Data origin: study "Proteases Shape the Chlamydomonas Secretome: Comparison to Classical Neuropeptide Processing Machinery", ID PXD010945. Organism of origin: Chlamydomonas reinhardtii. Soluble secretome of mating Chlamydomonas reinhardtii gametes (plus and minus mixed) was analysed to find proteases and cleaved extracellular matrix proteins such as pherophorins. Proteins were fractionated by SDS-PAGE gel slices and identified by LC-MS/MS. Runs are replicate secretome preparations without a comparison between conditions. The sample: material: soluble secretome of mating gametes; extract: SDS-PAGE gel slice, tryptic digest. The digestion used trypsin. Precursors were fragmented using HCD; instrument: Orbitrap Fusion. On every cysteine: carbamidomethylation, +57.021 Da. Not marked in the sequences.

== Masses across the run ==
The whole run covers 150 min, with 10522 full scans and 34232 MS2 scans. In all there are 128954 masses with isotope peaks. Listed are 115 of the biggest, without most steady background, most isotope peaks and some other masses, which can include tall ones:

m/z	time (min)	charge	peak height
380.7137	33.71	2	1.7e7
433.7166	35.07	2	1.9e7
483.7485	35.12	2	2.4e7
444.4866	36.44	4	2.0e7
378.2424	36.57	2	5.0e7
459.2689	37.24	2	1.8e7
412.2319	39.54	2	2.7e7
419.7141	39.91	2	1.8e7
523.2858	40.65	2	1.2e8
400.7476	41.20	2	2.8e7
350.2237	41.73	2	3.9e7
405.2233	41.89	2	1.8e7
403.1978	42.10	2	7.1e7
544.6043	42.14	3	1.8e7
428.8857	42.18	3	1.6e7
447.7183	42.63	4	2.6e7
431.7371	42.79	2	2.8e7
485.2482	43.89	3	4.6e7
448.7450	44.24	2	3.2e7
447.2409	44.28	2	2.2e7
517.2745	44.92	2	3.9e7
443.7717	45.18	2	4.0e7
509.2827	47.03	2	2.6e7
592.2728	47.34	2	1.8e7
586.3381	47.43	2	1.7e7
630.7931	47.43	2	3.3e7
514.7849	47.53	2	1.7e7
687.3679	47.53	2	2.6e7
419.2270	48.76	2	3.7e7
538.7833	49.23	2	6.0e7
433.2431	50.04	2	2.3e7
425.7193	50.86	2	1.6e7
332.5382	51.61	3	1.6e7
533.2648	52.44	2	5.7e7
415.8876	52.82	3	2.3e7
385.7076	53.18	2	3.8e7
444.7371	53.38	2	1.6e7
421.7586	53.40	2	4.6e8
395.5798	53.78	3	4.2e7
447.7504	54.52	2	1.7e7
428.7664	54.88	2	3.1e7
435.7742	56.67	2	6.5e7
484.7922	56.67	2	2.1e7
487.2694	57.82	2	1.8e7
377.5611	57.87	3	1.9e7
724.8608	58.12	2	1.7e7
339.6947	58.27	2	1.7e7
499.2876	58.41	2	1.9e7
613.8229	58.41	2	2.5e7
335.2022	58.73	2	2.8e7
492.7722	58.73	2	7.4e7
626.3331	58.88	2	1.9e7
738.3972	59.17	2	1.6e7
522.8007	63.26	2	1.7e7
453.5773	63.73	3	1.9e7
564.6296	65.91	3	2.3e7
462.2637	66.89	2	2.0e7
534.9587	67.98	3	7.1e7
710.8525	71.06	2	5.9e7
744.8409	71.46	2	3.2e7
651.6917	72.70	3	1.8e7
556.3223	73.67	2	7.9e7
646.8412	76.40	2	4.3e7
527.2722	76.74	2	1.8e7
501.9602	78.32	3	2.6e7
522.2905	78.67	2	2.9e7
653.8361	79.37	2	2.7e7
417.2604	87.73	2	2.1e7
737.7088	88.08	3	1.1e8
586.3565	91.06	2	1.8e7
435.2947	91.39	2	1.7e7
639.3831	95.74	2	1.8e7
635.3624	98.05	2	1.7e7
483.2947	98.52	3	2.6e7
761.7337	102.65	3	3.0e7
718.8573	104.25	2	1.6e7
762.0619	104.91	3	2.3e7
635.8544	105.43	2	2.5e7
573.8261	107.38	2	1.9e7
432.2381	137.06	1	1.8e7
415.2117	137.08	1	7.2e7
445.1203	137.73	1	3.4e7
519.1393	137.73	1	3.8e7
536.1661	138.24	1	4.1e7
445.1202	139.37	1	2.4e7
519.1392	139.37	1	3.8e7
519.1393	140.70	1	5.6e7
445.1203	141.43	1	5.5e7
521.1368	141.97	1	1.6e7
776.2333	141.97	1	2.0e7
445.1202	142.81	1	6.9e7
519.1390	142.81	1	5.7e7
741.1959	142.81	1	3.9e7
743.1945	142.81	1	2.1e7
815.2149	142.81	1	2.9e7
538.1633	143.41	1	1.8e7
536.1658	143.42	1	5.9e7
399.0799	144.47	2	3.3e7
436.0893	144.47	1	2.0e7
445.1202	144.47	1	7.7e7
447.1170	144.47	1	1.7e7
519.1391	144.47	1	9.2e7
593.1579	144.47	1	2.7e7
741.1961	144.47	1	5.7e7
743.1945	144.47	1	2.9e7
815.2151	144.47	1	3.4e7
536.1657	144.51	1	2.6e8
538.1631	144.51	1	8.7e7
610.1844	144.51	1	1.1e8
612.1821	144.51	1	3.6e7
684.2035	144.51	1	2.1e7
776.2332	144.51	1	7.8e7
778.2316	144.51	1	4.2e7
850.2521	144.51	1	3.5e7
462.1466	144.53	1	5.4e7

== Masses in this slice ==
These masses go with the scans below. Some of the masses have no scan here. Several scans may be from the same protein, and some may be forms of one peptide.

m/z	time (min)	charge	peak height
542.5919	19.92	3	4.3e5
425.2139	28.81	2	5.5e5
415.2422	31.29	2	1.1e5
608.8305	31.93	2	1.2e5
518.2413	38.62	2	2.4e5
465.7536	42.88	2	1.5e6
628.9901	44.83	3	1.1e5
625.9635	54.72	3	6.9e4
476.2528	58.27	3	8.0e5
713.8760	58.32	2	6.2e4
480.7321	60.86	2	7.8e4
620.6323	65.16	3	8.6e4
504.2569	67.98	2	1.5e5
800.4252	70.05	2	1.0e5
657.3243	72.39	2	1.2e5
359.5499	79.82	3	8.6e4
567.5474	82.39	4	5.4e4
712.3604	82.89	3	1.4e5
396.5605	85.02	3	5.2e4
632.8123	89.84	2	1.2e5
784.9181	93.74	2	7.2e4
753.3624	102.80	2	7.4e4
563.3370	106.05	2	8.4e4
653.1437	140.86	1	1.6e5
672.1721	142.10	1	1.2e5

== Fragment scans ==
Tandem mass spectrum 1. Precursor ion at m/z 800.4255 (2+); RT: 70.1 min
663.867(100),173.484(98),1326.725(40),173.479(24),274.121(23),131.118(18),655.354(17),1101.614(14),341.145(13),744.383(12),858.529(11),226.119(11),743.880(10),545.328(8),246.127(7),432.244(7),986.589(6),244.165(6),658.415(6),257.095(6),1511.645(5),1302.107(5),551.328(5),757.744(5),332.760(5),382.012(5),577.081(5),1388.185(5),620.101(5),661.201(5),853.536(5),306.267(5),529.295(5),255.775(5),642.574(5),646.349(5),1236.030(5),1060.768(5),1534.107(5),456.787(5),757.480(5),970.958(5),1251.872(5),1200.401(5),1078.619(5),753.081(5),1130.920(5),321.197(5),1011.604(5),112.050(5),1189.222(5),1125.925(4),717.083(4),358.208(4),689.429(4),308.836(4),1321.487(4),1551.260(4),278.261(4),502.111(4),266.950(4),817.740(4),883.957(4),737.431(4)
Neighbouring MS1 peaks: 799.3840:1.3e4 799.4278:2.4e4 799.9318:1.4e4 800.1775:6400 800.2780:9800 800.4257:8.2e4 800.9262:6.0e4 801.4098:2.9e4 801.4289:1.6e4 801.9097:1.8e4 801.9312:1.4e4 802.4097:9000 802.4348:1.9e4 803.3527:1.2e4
Possible identities:
  LCPQDQTVLLTSPK	confident
What each peak is:
- 244.165: y2
- 432.244: y4
- 545.328: y5
- 658.415: y6
- 757.480: y7
- 858.529: y8
- 986.589: y9
- 1101.614: y10
- 1326.725: y12
- 663.867: y12++
- 743.880: y13++
- 274.121: b2
- 655.354: y12-NH3++
- 246.127: a2
- 226.119: internal-PQ
- 341.145: internal-PQD
- 744.383: y13++ M+1

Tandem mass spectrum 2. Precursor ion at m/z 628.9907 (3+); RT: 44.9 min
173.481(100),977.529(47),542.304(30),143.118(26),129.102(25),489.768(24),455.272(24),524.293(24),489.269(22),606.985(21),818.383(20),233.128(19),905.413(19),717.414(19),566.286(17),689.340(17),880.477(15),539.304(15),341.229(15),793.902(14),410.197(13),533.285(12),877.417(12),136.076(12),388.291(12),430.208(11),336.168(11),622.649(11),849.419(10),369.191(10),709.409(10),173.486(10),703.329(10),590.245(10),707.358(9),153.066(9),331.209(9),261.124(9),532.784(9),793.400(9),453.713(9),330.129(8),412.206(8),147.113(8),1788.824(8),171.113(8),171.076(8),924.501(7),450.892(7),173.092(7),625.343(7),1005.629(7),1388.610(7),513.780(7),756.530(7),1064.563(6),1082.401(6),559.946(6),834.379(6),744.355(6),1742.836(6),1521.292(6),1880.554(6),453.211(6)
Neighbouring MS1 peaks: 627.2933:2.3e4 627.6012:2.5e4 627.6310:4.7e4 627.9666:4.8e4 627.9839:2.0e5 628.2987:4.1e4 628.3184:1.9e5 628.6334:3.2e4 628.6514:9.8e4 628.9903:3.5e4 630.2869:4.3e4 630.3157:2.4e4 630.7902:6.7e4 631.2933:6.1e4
Possible identities: unassigned

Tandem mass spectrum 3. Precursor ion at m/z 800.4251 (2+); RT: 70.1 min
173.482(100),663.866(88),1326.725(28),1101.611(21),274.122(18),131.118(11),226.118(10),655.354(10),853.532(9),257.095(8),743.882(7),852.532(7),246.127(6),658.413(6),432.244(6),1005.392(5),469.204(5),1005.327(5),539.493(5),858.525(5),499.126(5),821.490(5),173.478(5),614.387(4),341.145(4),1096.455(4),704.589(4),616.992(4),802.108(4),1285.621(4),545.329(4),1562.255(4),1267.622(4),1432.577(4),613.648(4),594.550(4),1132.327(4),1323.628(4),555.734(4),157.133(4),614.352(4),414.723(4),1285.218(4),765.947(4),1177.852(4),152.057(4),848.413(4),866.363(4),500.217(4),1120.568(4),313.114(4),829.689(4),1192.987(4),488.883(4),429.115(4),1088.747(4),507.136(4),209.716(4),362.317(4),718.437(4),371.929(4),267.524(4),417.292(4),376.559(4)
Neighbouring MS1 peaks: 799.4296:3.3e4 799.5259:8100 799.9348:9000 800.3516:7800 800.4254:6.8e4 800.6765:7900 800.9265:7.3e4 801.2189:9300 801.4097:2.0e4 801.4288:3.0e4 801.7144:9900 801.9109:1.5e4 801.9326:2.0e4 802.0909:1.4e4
Same precursor as scan 1 and at about the same time. Shared peaks include scan 1's y4, y5, y6, y8, y10, y12, y12++ and y13++.
Possible identities:
  LCPQDQTVLLTSPK	confident
What each peak is:
- 432.244: y4
- 545.329: y5
- 658.413: y6
- 858.525: y8
- 1101.611: y10
- 1326.725: y12
- 663.866: y12++
- 743.882: y13++
- 274.122: b2
- 655.354: y12-NH3++
- 246.127: a2
- 341.145: internal-PQD
- 469.204: internal-PQDQ

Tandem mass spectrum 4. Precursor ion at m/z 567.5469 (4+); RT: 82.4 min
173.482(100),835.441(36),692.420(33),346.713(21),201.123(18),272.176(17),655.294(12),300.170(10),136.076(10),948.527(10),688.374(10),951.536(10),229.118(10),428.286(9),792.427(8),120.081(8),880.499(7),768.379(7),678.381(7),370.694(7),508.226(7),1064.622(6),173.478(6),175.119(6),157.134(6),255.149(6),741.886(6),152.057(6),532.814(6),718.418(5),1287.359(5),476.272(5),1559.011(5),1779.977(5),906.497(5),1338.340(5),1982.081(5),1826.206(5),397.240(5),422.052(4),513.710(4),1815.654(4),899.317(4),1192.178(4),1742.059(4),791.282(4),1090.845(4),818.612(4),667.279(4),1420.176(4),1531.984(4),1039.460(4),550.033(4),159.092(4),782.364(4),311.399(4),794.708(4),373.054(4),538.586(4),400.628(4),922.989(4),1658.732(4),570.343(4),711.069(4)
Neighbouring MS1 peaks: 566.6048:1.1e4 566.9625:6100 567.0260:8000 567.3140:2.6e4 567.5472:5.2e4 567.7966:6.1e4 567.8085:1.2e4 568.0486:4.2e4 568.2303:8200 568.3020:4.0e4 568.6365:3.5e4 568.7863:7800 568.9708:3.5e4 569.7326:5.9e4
Possible identities:
  GNHAQFIQSGYIASTPGLHLR	probable
What each peak is:
- 175.119: y1
- 692.420: y6
- 346.713: y6++
- 397.240: y7++
- 880.499: y8
- 951.536: y9
- 476.272: y9++
- 1064.622: y10
- 532.814: y10++
- 508.226: b5
- 655.294: b6
- 768.379: b7
- 741.886: y14-NH3++
- 120.081: imm. F
- 136.076: imm. Y

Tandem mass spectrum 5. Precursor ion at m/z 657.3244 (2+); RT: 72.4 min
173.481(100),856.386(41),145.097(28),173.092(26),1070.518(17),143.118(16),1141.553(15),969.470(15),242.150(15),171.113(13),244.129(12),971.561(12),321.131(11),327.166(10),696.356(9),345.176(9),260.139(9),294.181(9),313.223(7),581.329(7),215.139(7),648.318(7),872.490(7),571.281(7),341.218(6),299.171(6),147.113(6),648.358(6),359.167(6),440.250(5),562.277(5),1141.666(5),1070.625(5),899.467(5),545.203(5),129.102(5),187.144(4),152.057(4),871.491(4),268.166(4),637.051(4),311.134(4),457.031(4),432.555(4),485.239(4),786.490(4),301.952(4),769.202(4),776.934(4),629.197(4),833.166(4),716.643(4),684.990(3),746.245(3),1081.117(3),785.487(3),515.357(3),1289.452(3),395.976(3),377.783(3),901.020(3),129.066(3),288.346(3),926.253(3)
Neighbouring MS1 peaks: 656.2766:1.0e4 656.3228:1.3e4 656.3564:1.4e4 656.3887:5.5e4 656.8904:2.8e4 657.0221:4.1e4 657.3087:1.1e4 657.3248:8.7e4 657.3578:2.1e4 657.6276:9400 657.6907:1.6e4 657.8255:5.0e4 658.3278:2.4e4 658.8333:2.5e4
Possible identities:
  TAATICDSSIFK	confident
What each peak is:
- 147.113: y1
- 294.181: y2
- 581.329: y5
- 696.356: y6
- 856.386: y7
- 969.470: y8
- 485.239: y8++
- 1070.518: y9
- 1141.553: y10
- 571.281: y10++
- 173.092: b2
- 244.129: b3
- 345.176: b4
- 129.102: y1-H2O
- 562.277: y10-H2O++
- 327.166: b4-H2O
- 440.250: b5-H2O
- 145.097: a2
- 648.318: prec-H2O++
- 187.144: internal-TI-CO
- 215.139: internal-TI

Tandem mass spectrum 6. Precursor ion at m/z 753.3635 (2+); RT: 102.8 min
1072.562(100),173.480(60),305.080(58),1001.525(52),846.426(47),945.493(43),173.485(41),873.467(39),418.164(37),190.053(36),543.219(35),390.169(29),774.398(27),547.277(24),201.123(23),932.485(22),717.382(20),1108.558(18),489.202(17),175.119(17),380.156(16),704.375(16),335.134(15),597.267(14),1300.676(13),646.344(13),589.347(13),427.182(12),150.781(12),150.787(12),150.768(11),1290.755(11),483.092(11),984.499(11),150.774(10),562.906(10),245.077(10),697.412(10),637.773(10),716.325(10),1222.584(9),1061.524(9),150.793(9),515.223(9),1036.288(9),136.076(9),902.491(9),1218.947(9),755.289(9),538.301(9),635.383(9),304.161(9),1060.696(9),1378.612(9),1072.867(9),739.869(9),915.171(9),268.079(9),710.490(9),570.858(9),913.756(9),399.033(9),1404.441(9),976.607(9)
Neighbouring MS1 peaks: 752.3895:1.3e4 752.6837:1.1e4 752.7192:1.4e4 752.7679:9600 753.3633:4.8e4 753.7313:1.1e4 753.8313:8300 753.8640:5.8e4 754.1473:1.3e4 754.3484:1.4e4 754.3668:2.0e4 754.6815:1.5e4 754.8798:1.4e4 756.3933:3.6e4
Possible identities:
  EPGNYVEAVWWR	confident
What each peak is:
- 175.119: y1
- 547.277: y3
- 646.344: y4
- 717.382: y5
- 846.426: y6
- 945.493: y7
- 1108.558: y8
- 380.156: b4-H2O
- 543.219: b5-H2O
- 335.134: internal-GNY
- 136.076: imm. Y

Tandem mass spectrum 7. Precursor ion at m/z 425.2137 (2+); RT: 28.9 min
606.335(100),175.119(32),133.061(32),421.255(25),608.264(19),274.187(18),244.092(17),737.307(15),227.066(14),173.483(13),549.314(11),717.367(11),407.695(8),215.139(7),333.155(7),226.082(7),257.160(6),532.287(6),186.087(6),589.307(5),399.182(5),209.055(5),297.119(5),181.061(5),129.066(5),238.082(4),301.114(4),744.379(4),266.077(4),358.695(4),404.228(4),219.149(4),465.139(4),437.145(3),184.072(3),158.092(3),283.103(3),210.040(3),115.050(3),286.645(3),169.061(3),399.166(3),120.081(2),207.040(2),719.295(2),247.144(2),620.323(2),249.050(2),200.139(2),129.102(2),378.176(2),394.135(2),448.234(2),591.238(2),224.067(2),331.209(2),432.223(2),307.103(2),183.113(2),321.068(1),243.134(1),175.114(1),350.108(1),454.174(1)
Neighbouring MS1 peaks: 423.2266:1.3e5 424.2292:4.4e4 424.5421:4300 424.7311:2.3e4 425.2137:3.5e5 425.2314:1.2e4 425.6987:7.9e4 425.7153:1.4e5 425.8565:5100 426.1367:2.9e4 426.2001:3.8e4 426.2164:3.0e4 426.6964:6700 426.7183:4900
Possible identities:
  DQGQFVR	confident
What each peak is:
- 175.119: y1
- 274.187: y2
- 421.255: y3
- 549.314: y4
- 606.335: y5
- 244.092: b2
- 301.114: b3
- 158.092: y1-NH3
- 257.160: y2-NH3
- 404.228: y3-NH3
- 532.287: y4-NH3
- 589.307: y5-NH3
- 717.367: y6-NH3
- 226.082: b2-H2O
- 227.066: b2-NH3
- 283.103: b3-H2O
- 186.087: internal-QG
- 219.149: internal-FV-CO
- 247.144: internal-FV
- 333.155: internal-GQF
- 432.223: internal-GQFV
- 120.081: imm. F

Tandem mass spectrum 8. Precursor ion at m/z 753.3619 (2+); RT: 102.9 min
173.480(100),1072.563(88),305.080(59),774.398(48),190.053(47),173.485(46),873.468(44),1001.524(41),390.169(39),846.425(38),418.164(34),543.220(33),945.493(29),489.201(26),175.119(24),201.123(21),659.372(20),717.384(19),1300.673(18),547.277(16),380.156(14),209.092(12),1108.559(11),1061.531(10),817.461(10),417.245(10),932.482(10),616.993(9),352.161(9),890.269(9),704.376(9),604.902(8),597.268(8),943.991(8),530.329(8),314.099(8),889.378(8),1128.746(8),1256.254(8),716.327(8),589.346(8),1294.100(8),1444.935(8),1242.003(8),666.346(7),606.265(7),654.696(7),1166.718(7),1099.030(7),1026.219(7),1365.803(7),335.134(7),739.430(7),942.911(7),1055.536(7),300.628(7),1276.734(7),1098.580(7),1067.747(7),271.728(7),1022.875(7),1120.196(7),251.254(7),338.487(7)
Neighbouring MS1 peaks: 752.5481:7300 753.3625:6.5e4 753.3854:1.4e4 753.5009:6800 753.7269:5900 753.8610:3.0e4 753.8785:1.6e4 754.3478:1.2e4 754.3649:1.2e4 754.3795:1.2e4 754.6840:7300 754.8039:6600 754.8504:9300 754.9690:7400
Same precursor as scan 6 and at about the same time. Recurring here: scan 6's y1, y3, y5, y6, y7 and y8.
Possible identities:
  EPGNYVEAVWWR	confident
What each peak is:
- 175.119: y1
- 547.277: y3
- 717.384: y5
- 846.425: y6
- 945.493: y7
- 1108.559: y8
- 209.092: b2-H2O
- 380.156: b4-H2O
- 543.220: b5-H2O

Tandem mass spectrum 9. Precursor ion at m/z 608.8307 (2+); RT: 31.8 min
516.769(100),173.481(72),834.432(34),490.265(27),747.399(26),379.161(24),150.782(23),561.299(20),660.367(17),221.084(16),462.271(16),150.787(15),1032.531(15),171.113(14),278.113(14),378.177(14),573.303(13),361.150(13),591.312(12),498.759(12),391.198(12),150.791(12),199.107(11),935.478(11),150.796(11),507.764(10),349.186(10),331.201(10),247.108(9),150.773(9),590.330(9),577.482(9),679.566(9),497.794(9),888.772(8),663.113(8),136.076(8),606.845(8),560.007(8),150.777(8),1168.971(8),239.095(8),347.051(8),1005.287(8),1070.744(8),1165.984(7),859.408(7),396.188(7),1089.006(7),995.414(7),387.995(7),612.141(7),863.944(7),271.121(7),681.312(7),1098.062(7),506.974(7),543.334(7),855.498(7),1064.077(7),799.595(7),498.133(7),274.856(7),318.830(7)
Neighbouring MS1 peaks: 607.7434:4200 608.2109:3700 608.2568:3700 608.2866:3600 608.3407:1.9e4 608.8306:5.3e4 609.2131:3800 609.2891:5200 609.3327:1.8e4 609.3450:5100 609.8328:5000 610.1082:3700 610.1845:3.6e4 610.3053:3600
Possible identities:
  LAPTSSVAGNTAK	confident
What each peak is:
- 490.265: y5
- 561.299: y6
- 660.367: y7
- 747.399: y8
- 834.432: y9
- 935.478: y10
- 1032.531: y11
- 516.769: y11++
- 507.764: y11-H2O++

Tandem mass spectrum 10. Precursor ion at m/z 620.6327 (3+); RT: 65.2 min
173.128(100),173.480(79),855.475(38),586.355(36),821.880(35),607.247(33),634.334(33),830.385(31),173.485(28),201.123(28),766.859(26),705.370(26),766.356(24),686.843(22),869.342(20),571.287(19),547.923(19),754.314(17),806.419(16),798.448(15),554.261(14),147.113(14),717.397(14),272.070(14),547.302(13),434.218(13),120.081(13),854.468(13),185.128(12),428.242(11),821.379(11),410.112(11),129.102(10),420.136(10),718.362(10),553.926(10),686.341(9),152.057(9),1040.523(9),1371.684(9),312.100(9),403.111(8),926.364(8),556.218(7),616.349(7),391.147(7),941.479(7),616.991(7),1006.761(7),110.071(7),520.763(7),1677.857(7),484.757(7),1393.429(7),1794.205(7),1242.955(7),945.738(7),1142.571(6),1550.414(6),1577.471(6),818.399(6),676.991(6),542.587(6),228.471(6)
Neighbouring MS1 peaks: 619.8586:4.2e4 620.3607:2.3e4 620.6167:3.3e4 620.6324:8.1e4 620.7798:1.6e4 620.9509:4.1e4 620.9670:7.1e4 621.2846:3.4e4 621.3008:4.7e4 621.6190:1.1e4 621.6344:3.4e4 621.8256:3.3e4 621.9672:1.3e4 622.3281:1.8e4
Possible identities:
  TVQCMVTGEHMPAASIK	confident
What each peak is:
- 147.113: y1
- 586.355: y6
- 717.397: y7
- 1040.523: y10
- 520.763: y10++
- 571.287: y11++
- 1371.684: y13
- 686.341: y13++
- 766.356: y14++
- 830.385: y15++
- 553.926: y15+++
- 201.123: b2
- 129.102: y1-H2O
- 821.379: y15-H2O++
- 821.880: y15-NH3++
- 173.128: a2
- 391.147: internal-CMV
- 420.136: internal-QCM
- 110.071: imm. H
- 554.261: y15+++ M+1
- 766.859: y14++ M+1

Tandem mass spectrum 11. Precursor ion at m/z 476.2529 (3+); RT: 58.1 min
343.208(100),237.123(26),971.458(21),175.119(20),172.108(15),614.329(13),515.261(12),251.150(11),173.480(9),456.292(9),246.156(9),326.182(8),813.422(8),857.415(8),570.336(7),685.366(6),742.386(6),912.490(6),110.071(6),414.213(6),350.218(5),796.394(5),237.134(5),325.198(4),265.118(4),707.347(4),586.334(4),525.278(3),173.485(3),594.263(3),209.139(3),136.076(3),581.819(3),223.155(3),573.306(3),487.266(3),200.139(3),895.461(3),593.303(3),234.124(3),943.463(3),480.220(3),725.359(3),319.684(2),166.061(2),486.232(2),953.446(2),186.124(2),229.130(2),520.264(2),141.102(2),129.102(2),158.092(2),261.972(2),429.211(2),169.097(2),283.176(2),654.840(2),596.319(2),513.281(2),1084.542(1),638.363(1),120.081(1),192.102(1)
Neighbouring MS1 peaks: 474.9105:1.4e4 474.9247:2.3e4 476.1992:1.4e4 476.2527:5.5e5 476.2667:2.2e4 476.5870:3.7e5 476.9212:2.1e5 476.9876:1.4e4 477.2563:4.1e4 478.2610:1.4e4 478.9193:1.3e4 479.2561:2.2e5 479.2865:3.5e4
Possible identities:
  TYLHVAGDNLPAR	confident
What each peak is:
- 175.119: y1
- 246.156: y2
- 343.208: y3
- 172.108: y3++
- 456.292: y4
- 570.336: y5
- 813.422: y8
- 912.490: y9
- 525.278: y10++
- 581.819: y11++
- 265.118: b2
- 515.261: b4
- 614.329: b5
- 685.366: b6
- 742.386: b7
- 857.415: b8
- 429.211: b8++
- 971.458: b9
- 486.232: b9++
- 1084.542: b10
- 158.092: y1-NH3
- 229.130: y2-NH3
- 325.198: y3-H2O
- 326.182: y3-NH3
- 725.359: y7-NH3
- 796.394: y8-NH3
- 895.461: y9-NH3
- 573.306: y11-NH3++
- 654.840: y12-NH3++
- 596.319: b5-H2O
- 953.446: b9-H2O
- 237.123: a2
- 487.266: a4
- 586.334: a5
- 943.463: a9
- 141.102: internal-PA-CO
- 169.097: internal-PA
- 209.139: internal-HV-CO
- 223.155: internal-LH-CO
- 237.134: internal-HV
- 251.150: internal-LH
- 350.218: internal-LHV
- 414.213: internal-YLH
- 513.281: internal-YLHV
- 110.071: imm. H
- 136.076: imm. Y

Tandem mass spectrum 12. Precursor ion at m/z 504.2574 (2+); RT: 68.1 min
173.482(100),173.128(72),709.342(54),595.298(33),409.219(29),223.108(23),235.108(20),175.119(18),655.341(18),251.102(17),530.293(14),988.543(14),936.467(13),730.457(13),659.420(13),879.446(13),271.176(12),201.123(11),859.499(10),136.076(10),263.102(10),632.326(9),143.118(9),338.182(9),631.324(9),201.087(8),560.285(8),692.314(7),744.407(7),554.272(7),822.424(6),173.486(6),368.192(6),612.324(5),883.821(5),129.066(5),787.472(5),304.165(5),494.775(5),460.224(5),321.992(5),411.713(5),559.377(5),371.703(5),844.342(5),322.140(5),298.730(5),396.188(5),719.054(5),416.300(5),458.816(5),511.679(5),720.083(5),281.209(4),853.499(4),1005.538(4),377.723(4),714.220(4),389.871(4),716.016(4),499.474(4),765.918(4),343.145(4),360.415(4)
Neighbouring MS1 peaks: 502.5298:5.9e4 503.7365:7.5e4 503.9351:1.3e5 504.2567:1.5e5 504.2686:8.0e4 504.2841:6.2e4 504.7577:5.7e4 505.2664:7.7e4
Possible identities:
  AGGLNWAYR	confident
What each peak is:
- 175.119: y1
- 338.182: y2
- 409.219: y3
- 595.298: y4
- 709.342: y5
- 822.424: y6
- 411.713: y6++
- 879.446: y7
- 936.467: y8
- 129.066: b2
- 692.314: y5-NH3
- 460.224: y8-NH3++
- 396.188: b5-NH3
- 136.076: imm. Y
Probable co-eluting peptide: TVSYAEEATAALKR, charge 3, m/z 503.93; its peaks: b2 201.123, y3 416.300, y6 659.420, y7 730.457, y8 859.499, y9 988.543

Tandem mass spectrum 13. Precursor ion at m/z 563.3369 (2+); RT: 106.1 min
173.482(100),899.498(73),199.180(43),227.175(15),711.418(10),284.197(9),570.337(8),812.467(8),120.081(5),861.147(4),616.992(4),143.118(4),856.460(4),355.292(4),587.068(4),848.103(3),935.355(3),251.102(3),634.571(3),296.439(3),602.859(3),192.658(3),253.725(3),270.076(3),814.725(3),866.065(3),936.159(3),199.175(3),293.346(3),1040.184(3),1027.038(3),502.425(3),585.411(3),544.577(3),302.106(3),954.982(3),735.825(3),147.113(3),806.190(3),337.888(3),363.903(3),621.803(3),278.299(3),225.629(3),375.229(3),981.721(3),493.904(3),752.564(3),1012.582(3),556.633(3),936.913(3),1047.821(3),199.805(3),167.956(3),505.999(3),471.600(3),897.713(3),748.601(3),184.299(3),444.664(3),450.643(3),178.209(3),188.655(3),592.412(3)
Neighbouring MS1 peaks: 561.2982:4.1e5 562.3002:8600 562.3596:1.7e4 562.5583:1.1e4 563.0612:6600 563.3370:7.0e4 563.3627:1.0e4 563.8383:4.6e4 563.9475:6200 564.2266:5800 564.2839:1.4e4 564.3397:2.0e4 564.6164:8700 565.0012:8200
Possible identities:
  LISTFYLLR	probable
What each peak is:
- 711.418: y5
- 812.467: y6
- 899.498: y7
- 1012.582: y8
- 227.175: b2
- 199.180: a2
- 120.081: imm. F

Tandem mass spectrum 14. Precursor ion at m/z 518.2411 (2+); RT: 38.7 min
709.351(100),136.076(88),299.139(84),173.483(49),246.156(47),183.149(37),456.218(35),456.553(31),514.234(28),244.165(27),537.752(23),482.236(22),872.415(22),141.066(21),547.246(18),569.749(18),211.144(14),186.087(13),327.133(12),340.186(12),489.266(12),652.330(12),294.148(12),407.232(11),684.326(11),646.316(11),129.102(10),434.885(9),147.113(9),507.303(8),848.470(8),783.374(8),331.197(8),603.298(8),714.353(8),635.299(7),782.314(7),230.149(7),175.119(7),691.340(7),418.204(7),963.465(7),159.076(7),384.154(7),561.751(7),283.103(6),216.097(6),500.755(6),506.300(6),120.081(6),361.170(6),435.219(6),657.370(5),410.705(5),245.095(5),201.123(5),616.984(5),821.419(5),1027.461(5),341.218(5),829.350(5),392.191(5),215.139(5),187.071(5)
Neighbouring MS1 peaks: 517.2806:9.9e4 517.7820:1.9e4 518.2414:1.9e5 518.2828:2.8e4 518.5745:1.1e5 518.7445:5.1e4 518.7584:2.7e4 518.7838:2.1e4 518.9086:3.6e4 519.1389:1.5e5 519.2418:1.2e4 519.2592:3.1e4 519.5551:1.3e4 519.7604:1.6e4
Possible identities:
  YYGYSASPK	confident
What each peak is:
- 147.113: y1
- 244.165: y2
- 331.197: y3
- 489.266: y5
- 652.330: y6
- 709.351: y7
- 872.415: y8
- 327.133: b2
- 384.154: b3
- 129.102: y1-H2O
- 635.299: y6-NH3
- 691.340: y7-H2O
- 299.139: a2
- 136.076: imm. Y
Probable co-eluting peptide: ADPIEPM(ox)HVEGDAR, charge 3, m/z 518.24; its peaks: y1 175.119, b2 187.071, y2 246.156, y4 418.204, y5 547.246, y6 646.316, y7 783.374, y9 1027.461

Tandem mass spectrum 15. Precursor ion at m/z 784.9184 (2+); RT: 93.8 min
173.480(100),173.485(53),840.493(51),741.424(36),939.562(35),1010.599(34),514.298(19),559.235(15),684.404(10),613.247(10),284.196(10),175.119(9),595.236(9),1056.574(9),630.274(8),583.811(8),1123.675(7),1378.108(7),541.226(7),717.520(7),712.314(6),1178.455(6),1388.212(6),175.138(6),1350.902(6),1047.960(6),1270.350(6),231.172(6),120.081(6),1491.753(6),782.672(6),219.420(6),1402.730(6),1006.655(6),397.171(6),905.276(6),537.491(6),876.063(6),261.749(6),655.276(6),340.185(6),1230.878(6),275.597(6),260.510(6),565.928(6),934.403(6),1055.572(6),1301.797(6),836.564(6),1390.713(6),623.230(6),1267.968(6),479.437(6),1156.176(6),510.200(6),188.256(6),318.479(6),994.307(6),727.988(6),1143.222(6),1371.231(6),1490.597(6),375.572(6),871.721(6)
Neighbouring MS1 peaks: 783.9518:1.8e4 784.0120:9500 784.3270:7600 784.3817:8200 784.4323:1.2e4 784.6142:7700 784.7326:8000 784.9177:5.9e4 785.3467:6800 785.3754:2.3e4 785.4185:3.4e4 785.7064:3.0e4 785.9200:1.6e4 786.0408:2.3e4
Possible identities:
  TDDNLAVVGGLPLER	confident
What each peak is:
- 175.119: y1
- 514.298: y4
- 684.404: y6
- 741.424: y7
- 840.493: y8
- 939.562: y9
- 1010.599: y10
- 1123.675: y11
- 559.235: b5
- 630.274: b6
- 541.226: b5-H2O
- 613.247: b6-NH3
- 712.314: b7-NH3
- 284.196: internal-LAV
- 340.185: internal-PLE

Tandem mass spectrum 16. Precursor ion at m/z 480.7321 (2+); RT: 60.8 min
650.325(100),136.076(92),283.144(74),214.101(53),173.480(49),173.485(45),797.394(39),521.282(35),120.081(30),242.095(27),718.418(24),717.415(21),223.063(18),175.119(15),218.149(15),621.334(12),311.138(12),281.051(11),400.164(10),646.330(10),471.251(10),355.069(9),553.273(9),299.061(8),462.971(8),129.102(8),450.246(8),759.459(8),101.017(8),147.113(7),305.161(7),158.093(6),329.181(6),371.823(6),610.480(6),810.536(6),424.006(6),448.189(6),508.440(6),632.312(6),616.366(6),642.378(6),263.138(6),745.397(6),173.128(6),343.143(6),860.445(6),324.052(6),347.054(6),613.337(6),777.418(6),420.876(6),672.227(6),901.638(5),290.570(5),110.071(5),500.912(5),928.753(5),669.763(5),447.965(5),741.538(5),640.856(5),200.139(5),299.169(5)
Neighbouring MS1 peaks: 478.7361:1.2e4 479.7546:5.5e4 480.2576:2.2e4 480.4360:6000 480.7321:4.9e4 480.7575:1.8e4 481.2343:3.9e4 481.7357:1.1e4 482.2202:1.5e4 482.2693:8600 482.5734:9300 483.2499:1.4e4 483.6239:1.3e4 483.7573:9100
Possible identities:
  YFEAQFR	confident
What each peak is:
- 175.119: y1
- 450.246: y3
- 521.282: y4
- 650.325: y5
- 797.394: y6
- 311.138: b2
- 158.093: y1-NH3
- 305.161: y2-NH3
- 632.312: y5-H2O
- 283.144: a2
- 120.081: imm. F
- 136.076: imm. Y

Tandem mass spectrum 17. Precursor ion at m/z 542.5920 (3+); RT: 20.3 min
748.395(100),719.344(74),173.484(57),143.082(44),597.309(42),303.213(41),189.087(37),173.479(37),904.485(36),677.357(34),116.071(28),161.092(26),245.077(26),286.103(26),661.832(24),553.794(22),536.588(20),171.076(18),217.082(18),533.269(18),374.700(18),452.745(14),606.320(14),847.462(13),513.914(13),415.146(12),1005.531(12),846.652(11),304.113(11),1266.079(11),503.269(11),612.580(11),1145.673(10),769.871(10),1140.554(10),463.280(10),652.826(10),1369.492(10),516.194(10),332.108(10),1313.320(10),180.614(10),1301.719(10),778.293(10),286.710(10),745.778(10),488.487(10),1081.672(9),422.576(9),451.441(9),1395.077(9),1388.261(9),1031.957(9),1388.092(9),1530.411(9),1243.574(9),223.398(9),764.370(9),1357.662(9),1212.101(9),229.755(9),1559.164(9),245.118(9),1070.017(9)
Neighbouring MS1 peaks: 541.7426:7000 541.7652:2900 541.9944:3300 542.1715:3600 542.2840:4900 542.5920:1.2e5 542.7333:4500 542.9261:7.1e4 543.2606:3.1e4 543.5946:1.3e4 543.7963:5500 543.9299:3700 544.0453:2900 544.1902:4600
Possible identities: unassigned

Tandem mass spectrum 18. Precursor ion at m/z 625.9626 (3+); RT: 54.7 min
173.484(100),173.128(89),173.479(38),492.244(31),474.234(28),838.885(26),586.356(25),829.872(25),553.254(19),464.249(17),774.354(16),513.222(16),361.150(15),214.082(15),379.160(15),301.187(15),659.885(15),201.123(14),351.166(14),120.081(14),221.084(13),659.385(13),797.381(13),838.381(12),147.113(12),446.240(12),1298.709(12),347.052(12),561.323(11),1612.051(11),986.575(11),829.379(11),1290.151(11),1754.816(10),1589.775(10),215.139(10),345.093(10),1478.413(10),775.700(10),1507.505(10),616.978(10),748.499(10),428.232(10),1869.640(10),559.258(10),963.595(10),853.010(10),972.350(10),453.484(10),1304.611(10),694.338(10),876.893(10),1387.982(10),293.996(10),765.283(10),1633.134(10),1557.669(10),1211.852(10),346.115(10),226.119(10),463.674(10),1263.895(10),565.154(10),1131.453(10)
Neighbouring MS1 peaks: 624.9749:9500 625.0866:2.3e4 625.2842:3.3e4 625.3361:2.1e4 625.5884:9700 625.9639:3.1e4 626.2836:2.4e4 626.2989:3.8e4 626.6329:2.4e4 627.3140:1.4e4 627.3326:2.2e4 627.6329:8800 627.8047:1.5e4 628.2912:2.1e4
Relative to scan 10, this peptide measures about 15.99 Da heavier. Recurring here: scan 10's b2, y1 and y6. Shifted by that mass, divided by the ion's charge: scan 10's y13++ to 694.338, y14++ to 774.354, y15++ to 838.381, y15+++ to 559.258.
Possible identities:
  TVQCM(ox)VTGEHMPAASIK	possible
  TVQCMVTGEHM(ox)PAASIK	unlikely
Positional isomers that this scan does not fully resolve.
What each peak is (top candidate):
- 147.113: y1
- 586.356: y6
- 694.338: y13++
- 774.354: y14++
- 838.381: y15++
- 559.258: y15+++
- 201.123: b2
- 829.379: y15-H2O++
- 829.872: y15-NH3++
- 173.128: a2
- 301.187: a3

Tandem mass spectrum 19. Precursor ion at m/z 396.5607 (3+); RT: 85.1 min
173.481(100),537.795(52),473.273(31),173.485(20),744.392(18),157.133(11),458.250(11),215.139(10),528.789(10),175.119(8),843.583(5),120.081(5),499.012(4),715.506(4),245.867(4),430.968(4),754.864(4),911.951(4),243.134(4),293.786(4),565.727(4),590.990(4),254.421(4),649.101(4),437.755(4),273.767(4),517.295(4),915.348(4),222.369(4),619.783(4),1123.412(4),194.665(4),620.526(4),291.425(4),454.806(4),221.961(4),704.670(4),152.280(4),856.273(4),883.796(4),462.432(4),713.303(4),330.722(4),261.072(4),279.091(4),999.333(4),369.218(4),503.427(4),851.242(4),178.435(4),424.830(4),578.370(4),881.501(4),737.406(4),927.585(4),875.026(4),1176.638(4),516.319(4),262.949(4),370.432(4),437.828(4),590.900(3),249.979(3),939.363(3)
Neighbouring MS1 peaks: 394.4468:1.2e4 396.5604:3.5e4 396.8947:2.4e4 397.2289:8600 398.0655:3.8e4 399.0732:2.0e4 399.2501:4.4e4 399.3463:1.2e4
Possible identities:
  IEAIFRPWR	confident
What each peak is:
- 175.119: y1
- 458.250: y3
- 437.755: y6++
- 473.273: y7++
- 537.795: y8++
- 243.134: b2
- 744.392: y5-NH3
- 528.789: y8-H2O++
- 215.139: a2
- 120.081: imm. F

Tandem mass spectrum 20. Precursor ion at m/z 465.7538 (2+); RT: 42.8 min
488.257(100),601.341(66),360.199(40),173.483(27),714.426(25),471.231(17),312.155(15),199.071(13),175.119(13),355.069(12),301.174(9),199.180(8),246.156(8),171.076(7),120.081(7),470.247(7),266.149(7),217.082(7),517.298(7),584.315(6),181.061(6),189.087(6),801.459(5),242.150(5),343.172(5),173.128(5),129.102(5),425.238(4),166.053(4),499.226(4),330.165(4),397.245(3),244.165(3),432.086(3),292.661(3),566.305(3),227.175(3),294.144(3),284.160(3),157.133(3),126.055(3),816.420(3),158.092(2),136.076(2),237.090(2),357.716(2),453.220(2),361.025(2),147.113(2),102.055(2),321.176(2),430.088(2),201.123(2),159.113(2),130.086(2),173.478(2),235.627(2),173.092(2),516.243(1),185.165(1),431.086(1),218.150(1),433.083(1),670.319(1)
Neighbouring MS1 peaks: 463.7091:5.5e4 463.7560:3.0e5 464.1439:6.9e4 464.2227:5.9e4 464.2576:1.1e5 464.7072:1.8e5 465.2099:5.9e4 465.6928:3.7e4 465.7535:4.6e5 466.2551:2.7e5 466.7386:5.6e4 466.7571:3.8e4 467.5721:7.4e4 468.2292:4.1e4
Possible identities:
  ESLLQNAR	confident
What each peak is:
- 175.119: y1
- 246.156: y2
- 360.199: y3
- 488.257: y4
- 601.341: y5
- 301.174: y5++
- 714.426: y6
- 357.716: y6++
- 801.459: y7
- 217.082: b2
- 330.165: b3
- 158.092: y1-NH3
- 343.172: y3-NH3
- 470.247: y4-H2O
- 471.231: y4-NH3
- 584.315: y5-NH3
- 292.661: y5-NH3++
- 199.071: b2-H2O
- 312.155: b3-H2O
- 425.238: b4-H2O
- 102.055: a1
- 189.087: a2
- 173.128: internal-SL-CO
- 199.180: internal-LL-CO
- 201.123: internal-SL
- 227.175: internal-LL
- 242.150: internal-LQ

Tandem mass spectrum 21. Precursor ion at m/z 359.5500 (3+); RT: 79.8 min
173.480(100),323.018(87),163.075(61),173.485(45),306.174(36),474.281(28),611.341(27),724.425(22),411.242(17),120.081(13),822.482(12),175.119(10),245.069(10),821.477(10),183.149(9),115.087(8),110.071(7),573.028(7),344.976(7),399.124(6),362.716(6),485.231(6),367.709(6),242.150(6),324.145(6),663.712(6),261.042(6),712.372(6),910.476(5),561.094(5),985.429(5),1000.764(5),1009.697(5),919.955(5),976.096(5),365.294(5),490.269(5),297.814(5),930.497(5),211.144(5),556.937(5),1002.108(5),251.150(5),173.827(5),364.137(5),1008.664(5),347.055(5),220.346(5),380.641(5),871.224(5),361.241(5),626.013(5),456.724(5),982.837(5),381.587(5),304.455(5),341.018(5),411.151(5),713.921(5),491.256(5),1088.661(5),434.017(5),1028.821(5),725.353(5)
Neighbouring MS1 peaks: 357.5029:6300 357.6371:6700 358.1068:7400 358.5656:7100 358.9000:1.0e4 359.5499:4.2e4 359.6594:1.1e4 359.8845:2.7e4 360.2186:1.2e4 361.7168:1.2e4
Possible identities:
  IAAPLHWIR	confident
What each peak is:
- 175.119: y1
- 474.281: y3
- 611.341: y4
- 306.174: y4++
- 724.425: y5
- 362.716: y5++
- 821.477: y6
- 411.242: y6++
- 110.071: imm. H

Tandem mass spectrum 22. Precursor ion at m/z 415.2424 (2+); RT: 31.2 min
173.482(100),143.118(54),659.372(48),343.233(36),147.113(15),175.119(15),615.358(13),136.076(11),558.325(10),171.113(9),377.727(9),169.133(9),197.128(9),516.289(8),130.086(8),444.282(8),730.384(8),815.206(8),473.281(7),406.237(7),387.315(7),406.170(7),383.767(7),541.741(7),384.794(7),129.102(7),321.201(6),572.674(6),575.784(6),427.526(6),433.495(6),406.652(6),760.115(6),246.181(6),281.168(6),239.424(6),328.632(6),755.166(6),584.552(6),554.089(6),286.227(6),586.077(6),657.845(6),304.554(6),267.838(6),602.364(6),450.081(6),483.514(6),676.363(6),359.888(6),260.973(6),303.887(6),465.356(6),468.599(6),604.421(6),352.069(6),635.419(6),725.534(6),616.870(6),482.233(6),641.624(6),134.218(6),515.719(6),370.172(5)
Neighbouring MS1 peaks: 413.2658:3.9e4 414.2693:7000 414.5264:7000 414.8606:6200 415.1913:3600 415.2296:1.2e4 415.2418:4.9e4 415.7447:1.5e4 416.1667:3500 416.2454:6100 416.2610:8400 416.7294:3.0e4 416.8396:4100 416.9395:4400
Possible identities:
  GLTNTPVK	confident
What each peak is:
- 147.113: y1
- 246.181: y2
- 343.233: y3
- 444.282: y4
- 558.325: y5
- 659.372: y6
- 171.113: b2
- 129.102: y1-H2O
- 130.086: y1-NH3
- 377.727: y7-H2O++
- 143.118: a2
- 406.237: prec-H2O++

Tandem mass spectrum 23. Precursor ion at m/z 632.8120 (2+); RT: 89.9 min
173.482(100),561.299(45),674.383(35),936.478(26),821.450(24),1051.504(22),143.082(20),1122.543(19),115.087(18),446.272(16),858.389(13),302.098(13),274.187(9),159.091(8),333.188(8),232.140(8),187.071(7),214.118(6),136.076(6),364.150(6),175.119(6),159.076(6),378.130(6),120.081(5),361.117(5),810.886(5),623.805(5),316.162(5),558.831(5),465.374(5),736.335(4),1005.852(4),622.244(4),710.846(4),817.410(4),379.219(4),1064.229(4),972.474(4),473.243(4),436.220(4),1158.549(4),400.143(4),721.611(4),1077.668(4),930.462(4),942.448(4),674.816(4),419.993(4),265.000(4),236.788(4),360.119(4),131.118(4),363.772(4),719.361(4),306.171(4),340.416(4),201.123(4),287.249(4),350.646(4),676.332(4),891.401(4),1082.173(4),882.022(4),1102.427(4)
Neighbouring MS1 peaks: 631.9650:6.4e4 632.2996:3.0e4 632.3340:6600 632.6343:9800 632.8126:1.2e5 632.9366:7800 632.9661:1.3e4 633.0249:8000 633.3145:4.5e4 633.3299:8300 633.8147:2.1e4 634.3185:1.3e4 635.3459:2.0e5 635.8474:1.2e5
Possible identities:
  AAADDFLDITGR	confident
What each peak is:
- 175.119: y1
- 232.140: y2
- 333.188: y3
- 446.272: y4
- 561.299: y5
- 674.383: y6
- 821.450: y7
- 936.478: y8
- 1051.504: y9
- 1122.543: y10
- 143.082: b2
- 214.118: b3
- 316.162: y3-NH3
- 115.087: a2
- 623.805: prec-H2O++
- 159.076: internal-TG
- 187.071: internal-AD
- 302.098: internal-ADD
- 378.130: internal-DDF
- 120.081: imm. F

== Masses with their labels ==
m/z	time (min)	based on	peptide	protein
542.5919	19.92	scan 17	unassigned	-
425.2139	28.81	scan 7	DQGQFVR	HNH nuclease domain-containing protein (A8J1M7)
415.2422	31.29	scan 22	GLTNTPVK	GLB1
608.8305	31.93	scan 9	LAPTSSVAGNTAK	Uncharacterized protein (A8IWN6)
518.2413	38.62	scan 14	YYGYSASPK	HNH nuclease domain-containing protein (A8J1M7)
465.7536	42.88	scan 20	ESLLQNAR	HNH nuclease domain-containing protein (A8J1M7)
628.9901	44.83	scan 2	unassigned	-
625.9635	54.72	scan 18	TVQCM(ox)VTGEHMPAASIK (site uncertain)	HNH nuclease domain-containing protein (A8J1M7)
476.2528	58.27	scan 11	TYLHVAGDNLPAR	HNH nuclease domain-containing protein (A8J1M7)
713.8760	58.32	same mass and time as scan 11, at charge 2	TYLHVAGDNLPAR	HNH nuclease domain-containing protein (A8J1M7)
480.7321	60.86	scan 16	YFEAQFR	TatD related DNase (A0A2K3E0U9)
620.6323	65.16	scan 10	TVQCMVTGEHMPAASIK	HNH nuclease domain-containing protein (A8J1M7)
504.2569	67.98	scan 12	AGGLNWAYR	Uncharacterized protein (A8IWN6)
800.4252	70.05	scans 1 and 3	LCPQDQTVLLTSPK	Macrocin O-methyltransferase (A0A2K3DG47)
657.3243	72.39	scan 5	TAATICDSSIFK	Macrocin O-methyltransferase (A0A2K3DG47)
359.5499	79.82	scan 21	IAAPLHWIR	Macrocin O-methyltransferase (A0A2K3DG47)
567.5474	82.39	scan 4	GNHAQFIQSGYIASTPGLHLR	Macrocin O-methyltransferase (A0A2K3DG47)
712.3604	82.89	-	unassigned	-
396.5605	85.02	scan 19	IEAIFRPWR	GLB1
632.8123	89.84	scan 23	AAADDFLDITGR	TatD related DNase (A0A2K3E0U9)
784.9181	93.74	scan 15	TDDNLAVVGGLPLER	TatD related DNase (A0A2K3E0U9)
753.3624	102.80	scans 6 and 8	EPGNYVEAVWWR	Macrocin O-methyltransferase (A0A2K3DG47)
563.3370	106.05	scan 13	LISTFYLLR	Macrocin O-methyltransferase (A0A2K3DG47)
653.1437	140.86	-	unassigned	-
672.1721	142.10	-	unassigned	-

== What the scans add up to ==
- Scans 1, 3, 4, 5, 6, 8, 13 and 21: 6 peptides of Macrocin O-methyltransferase (CHLRE_09g417350v5, A0A2K3DG47). These scans cover residues 3-35, 38-51, 83-91 and 253-273 of its 283 residues.
- Scans 7, 10, 11, 14, 18 and 20: 5 peptides of HNH nuclease domain-containing protein (CHLRE_09g403900v5, A8J1M7). These scans cover residues 120-126, 151-176, 240-247 and 270-282 of its 348 residues.
- Scans 9 and 12: 2 peptides of Uncharacterized protein (CHLRE_03g195200v5, A8IWN6). These scans cover residues 50-71 of its 361 residues.
- Scans 15, 16 and 23: 3 peptides of TatD related DNase (CHLRE_02g085650v5, A0A2K3E0U9). These scans cover residues 132-138, 153-164 and 205-219 of its 308 residues.
- Scans 19 and 22: 2 peptides of Nitrogen regulatory protein PII (GLB1, A0ABF7PHF3). These scans cover residues 82-90 and 105-112 of its 205 residues.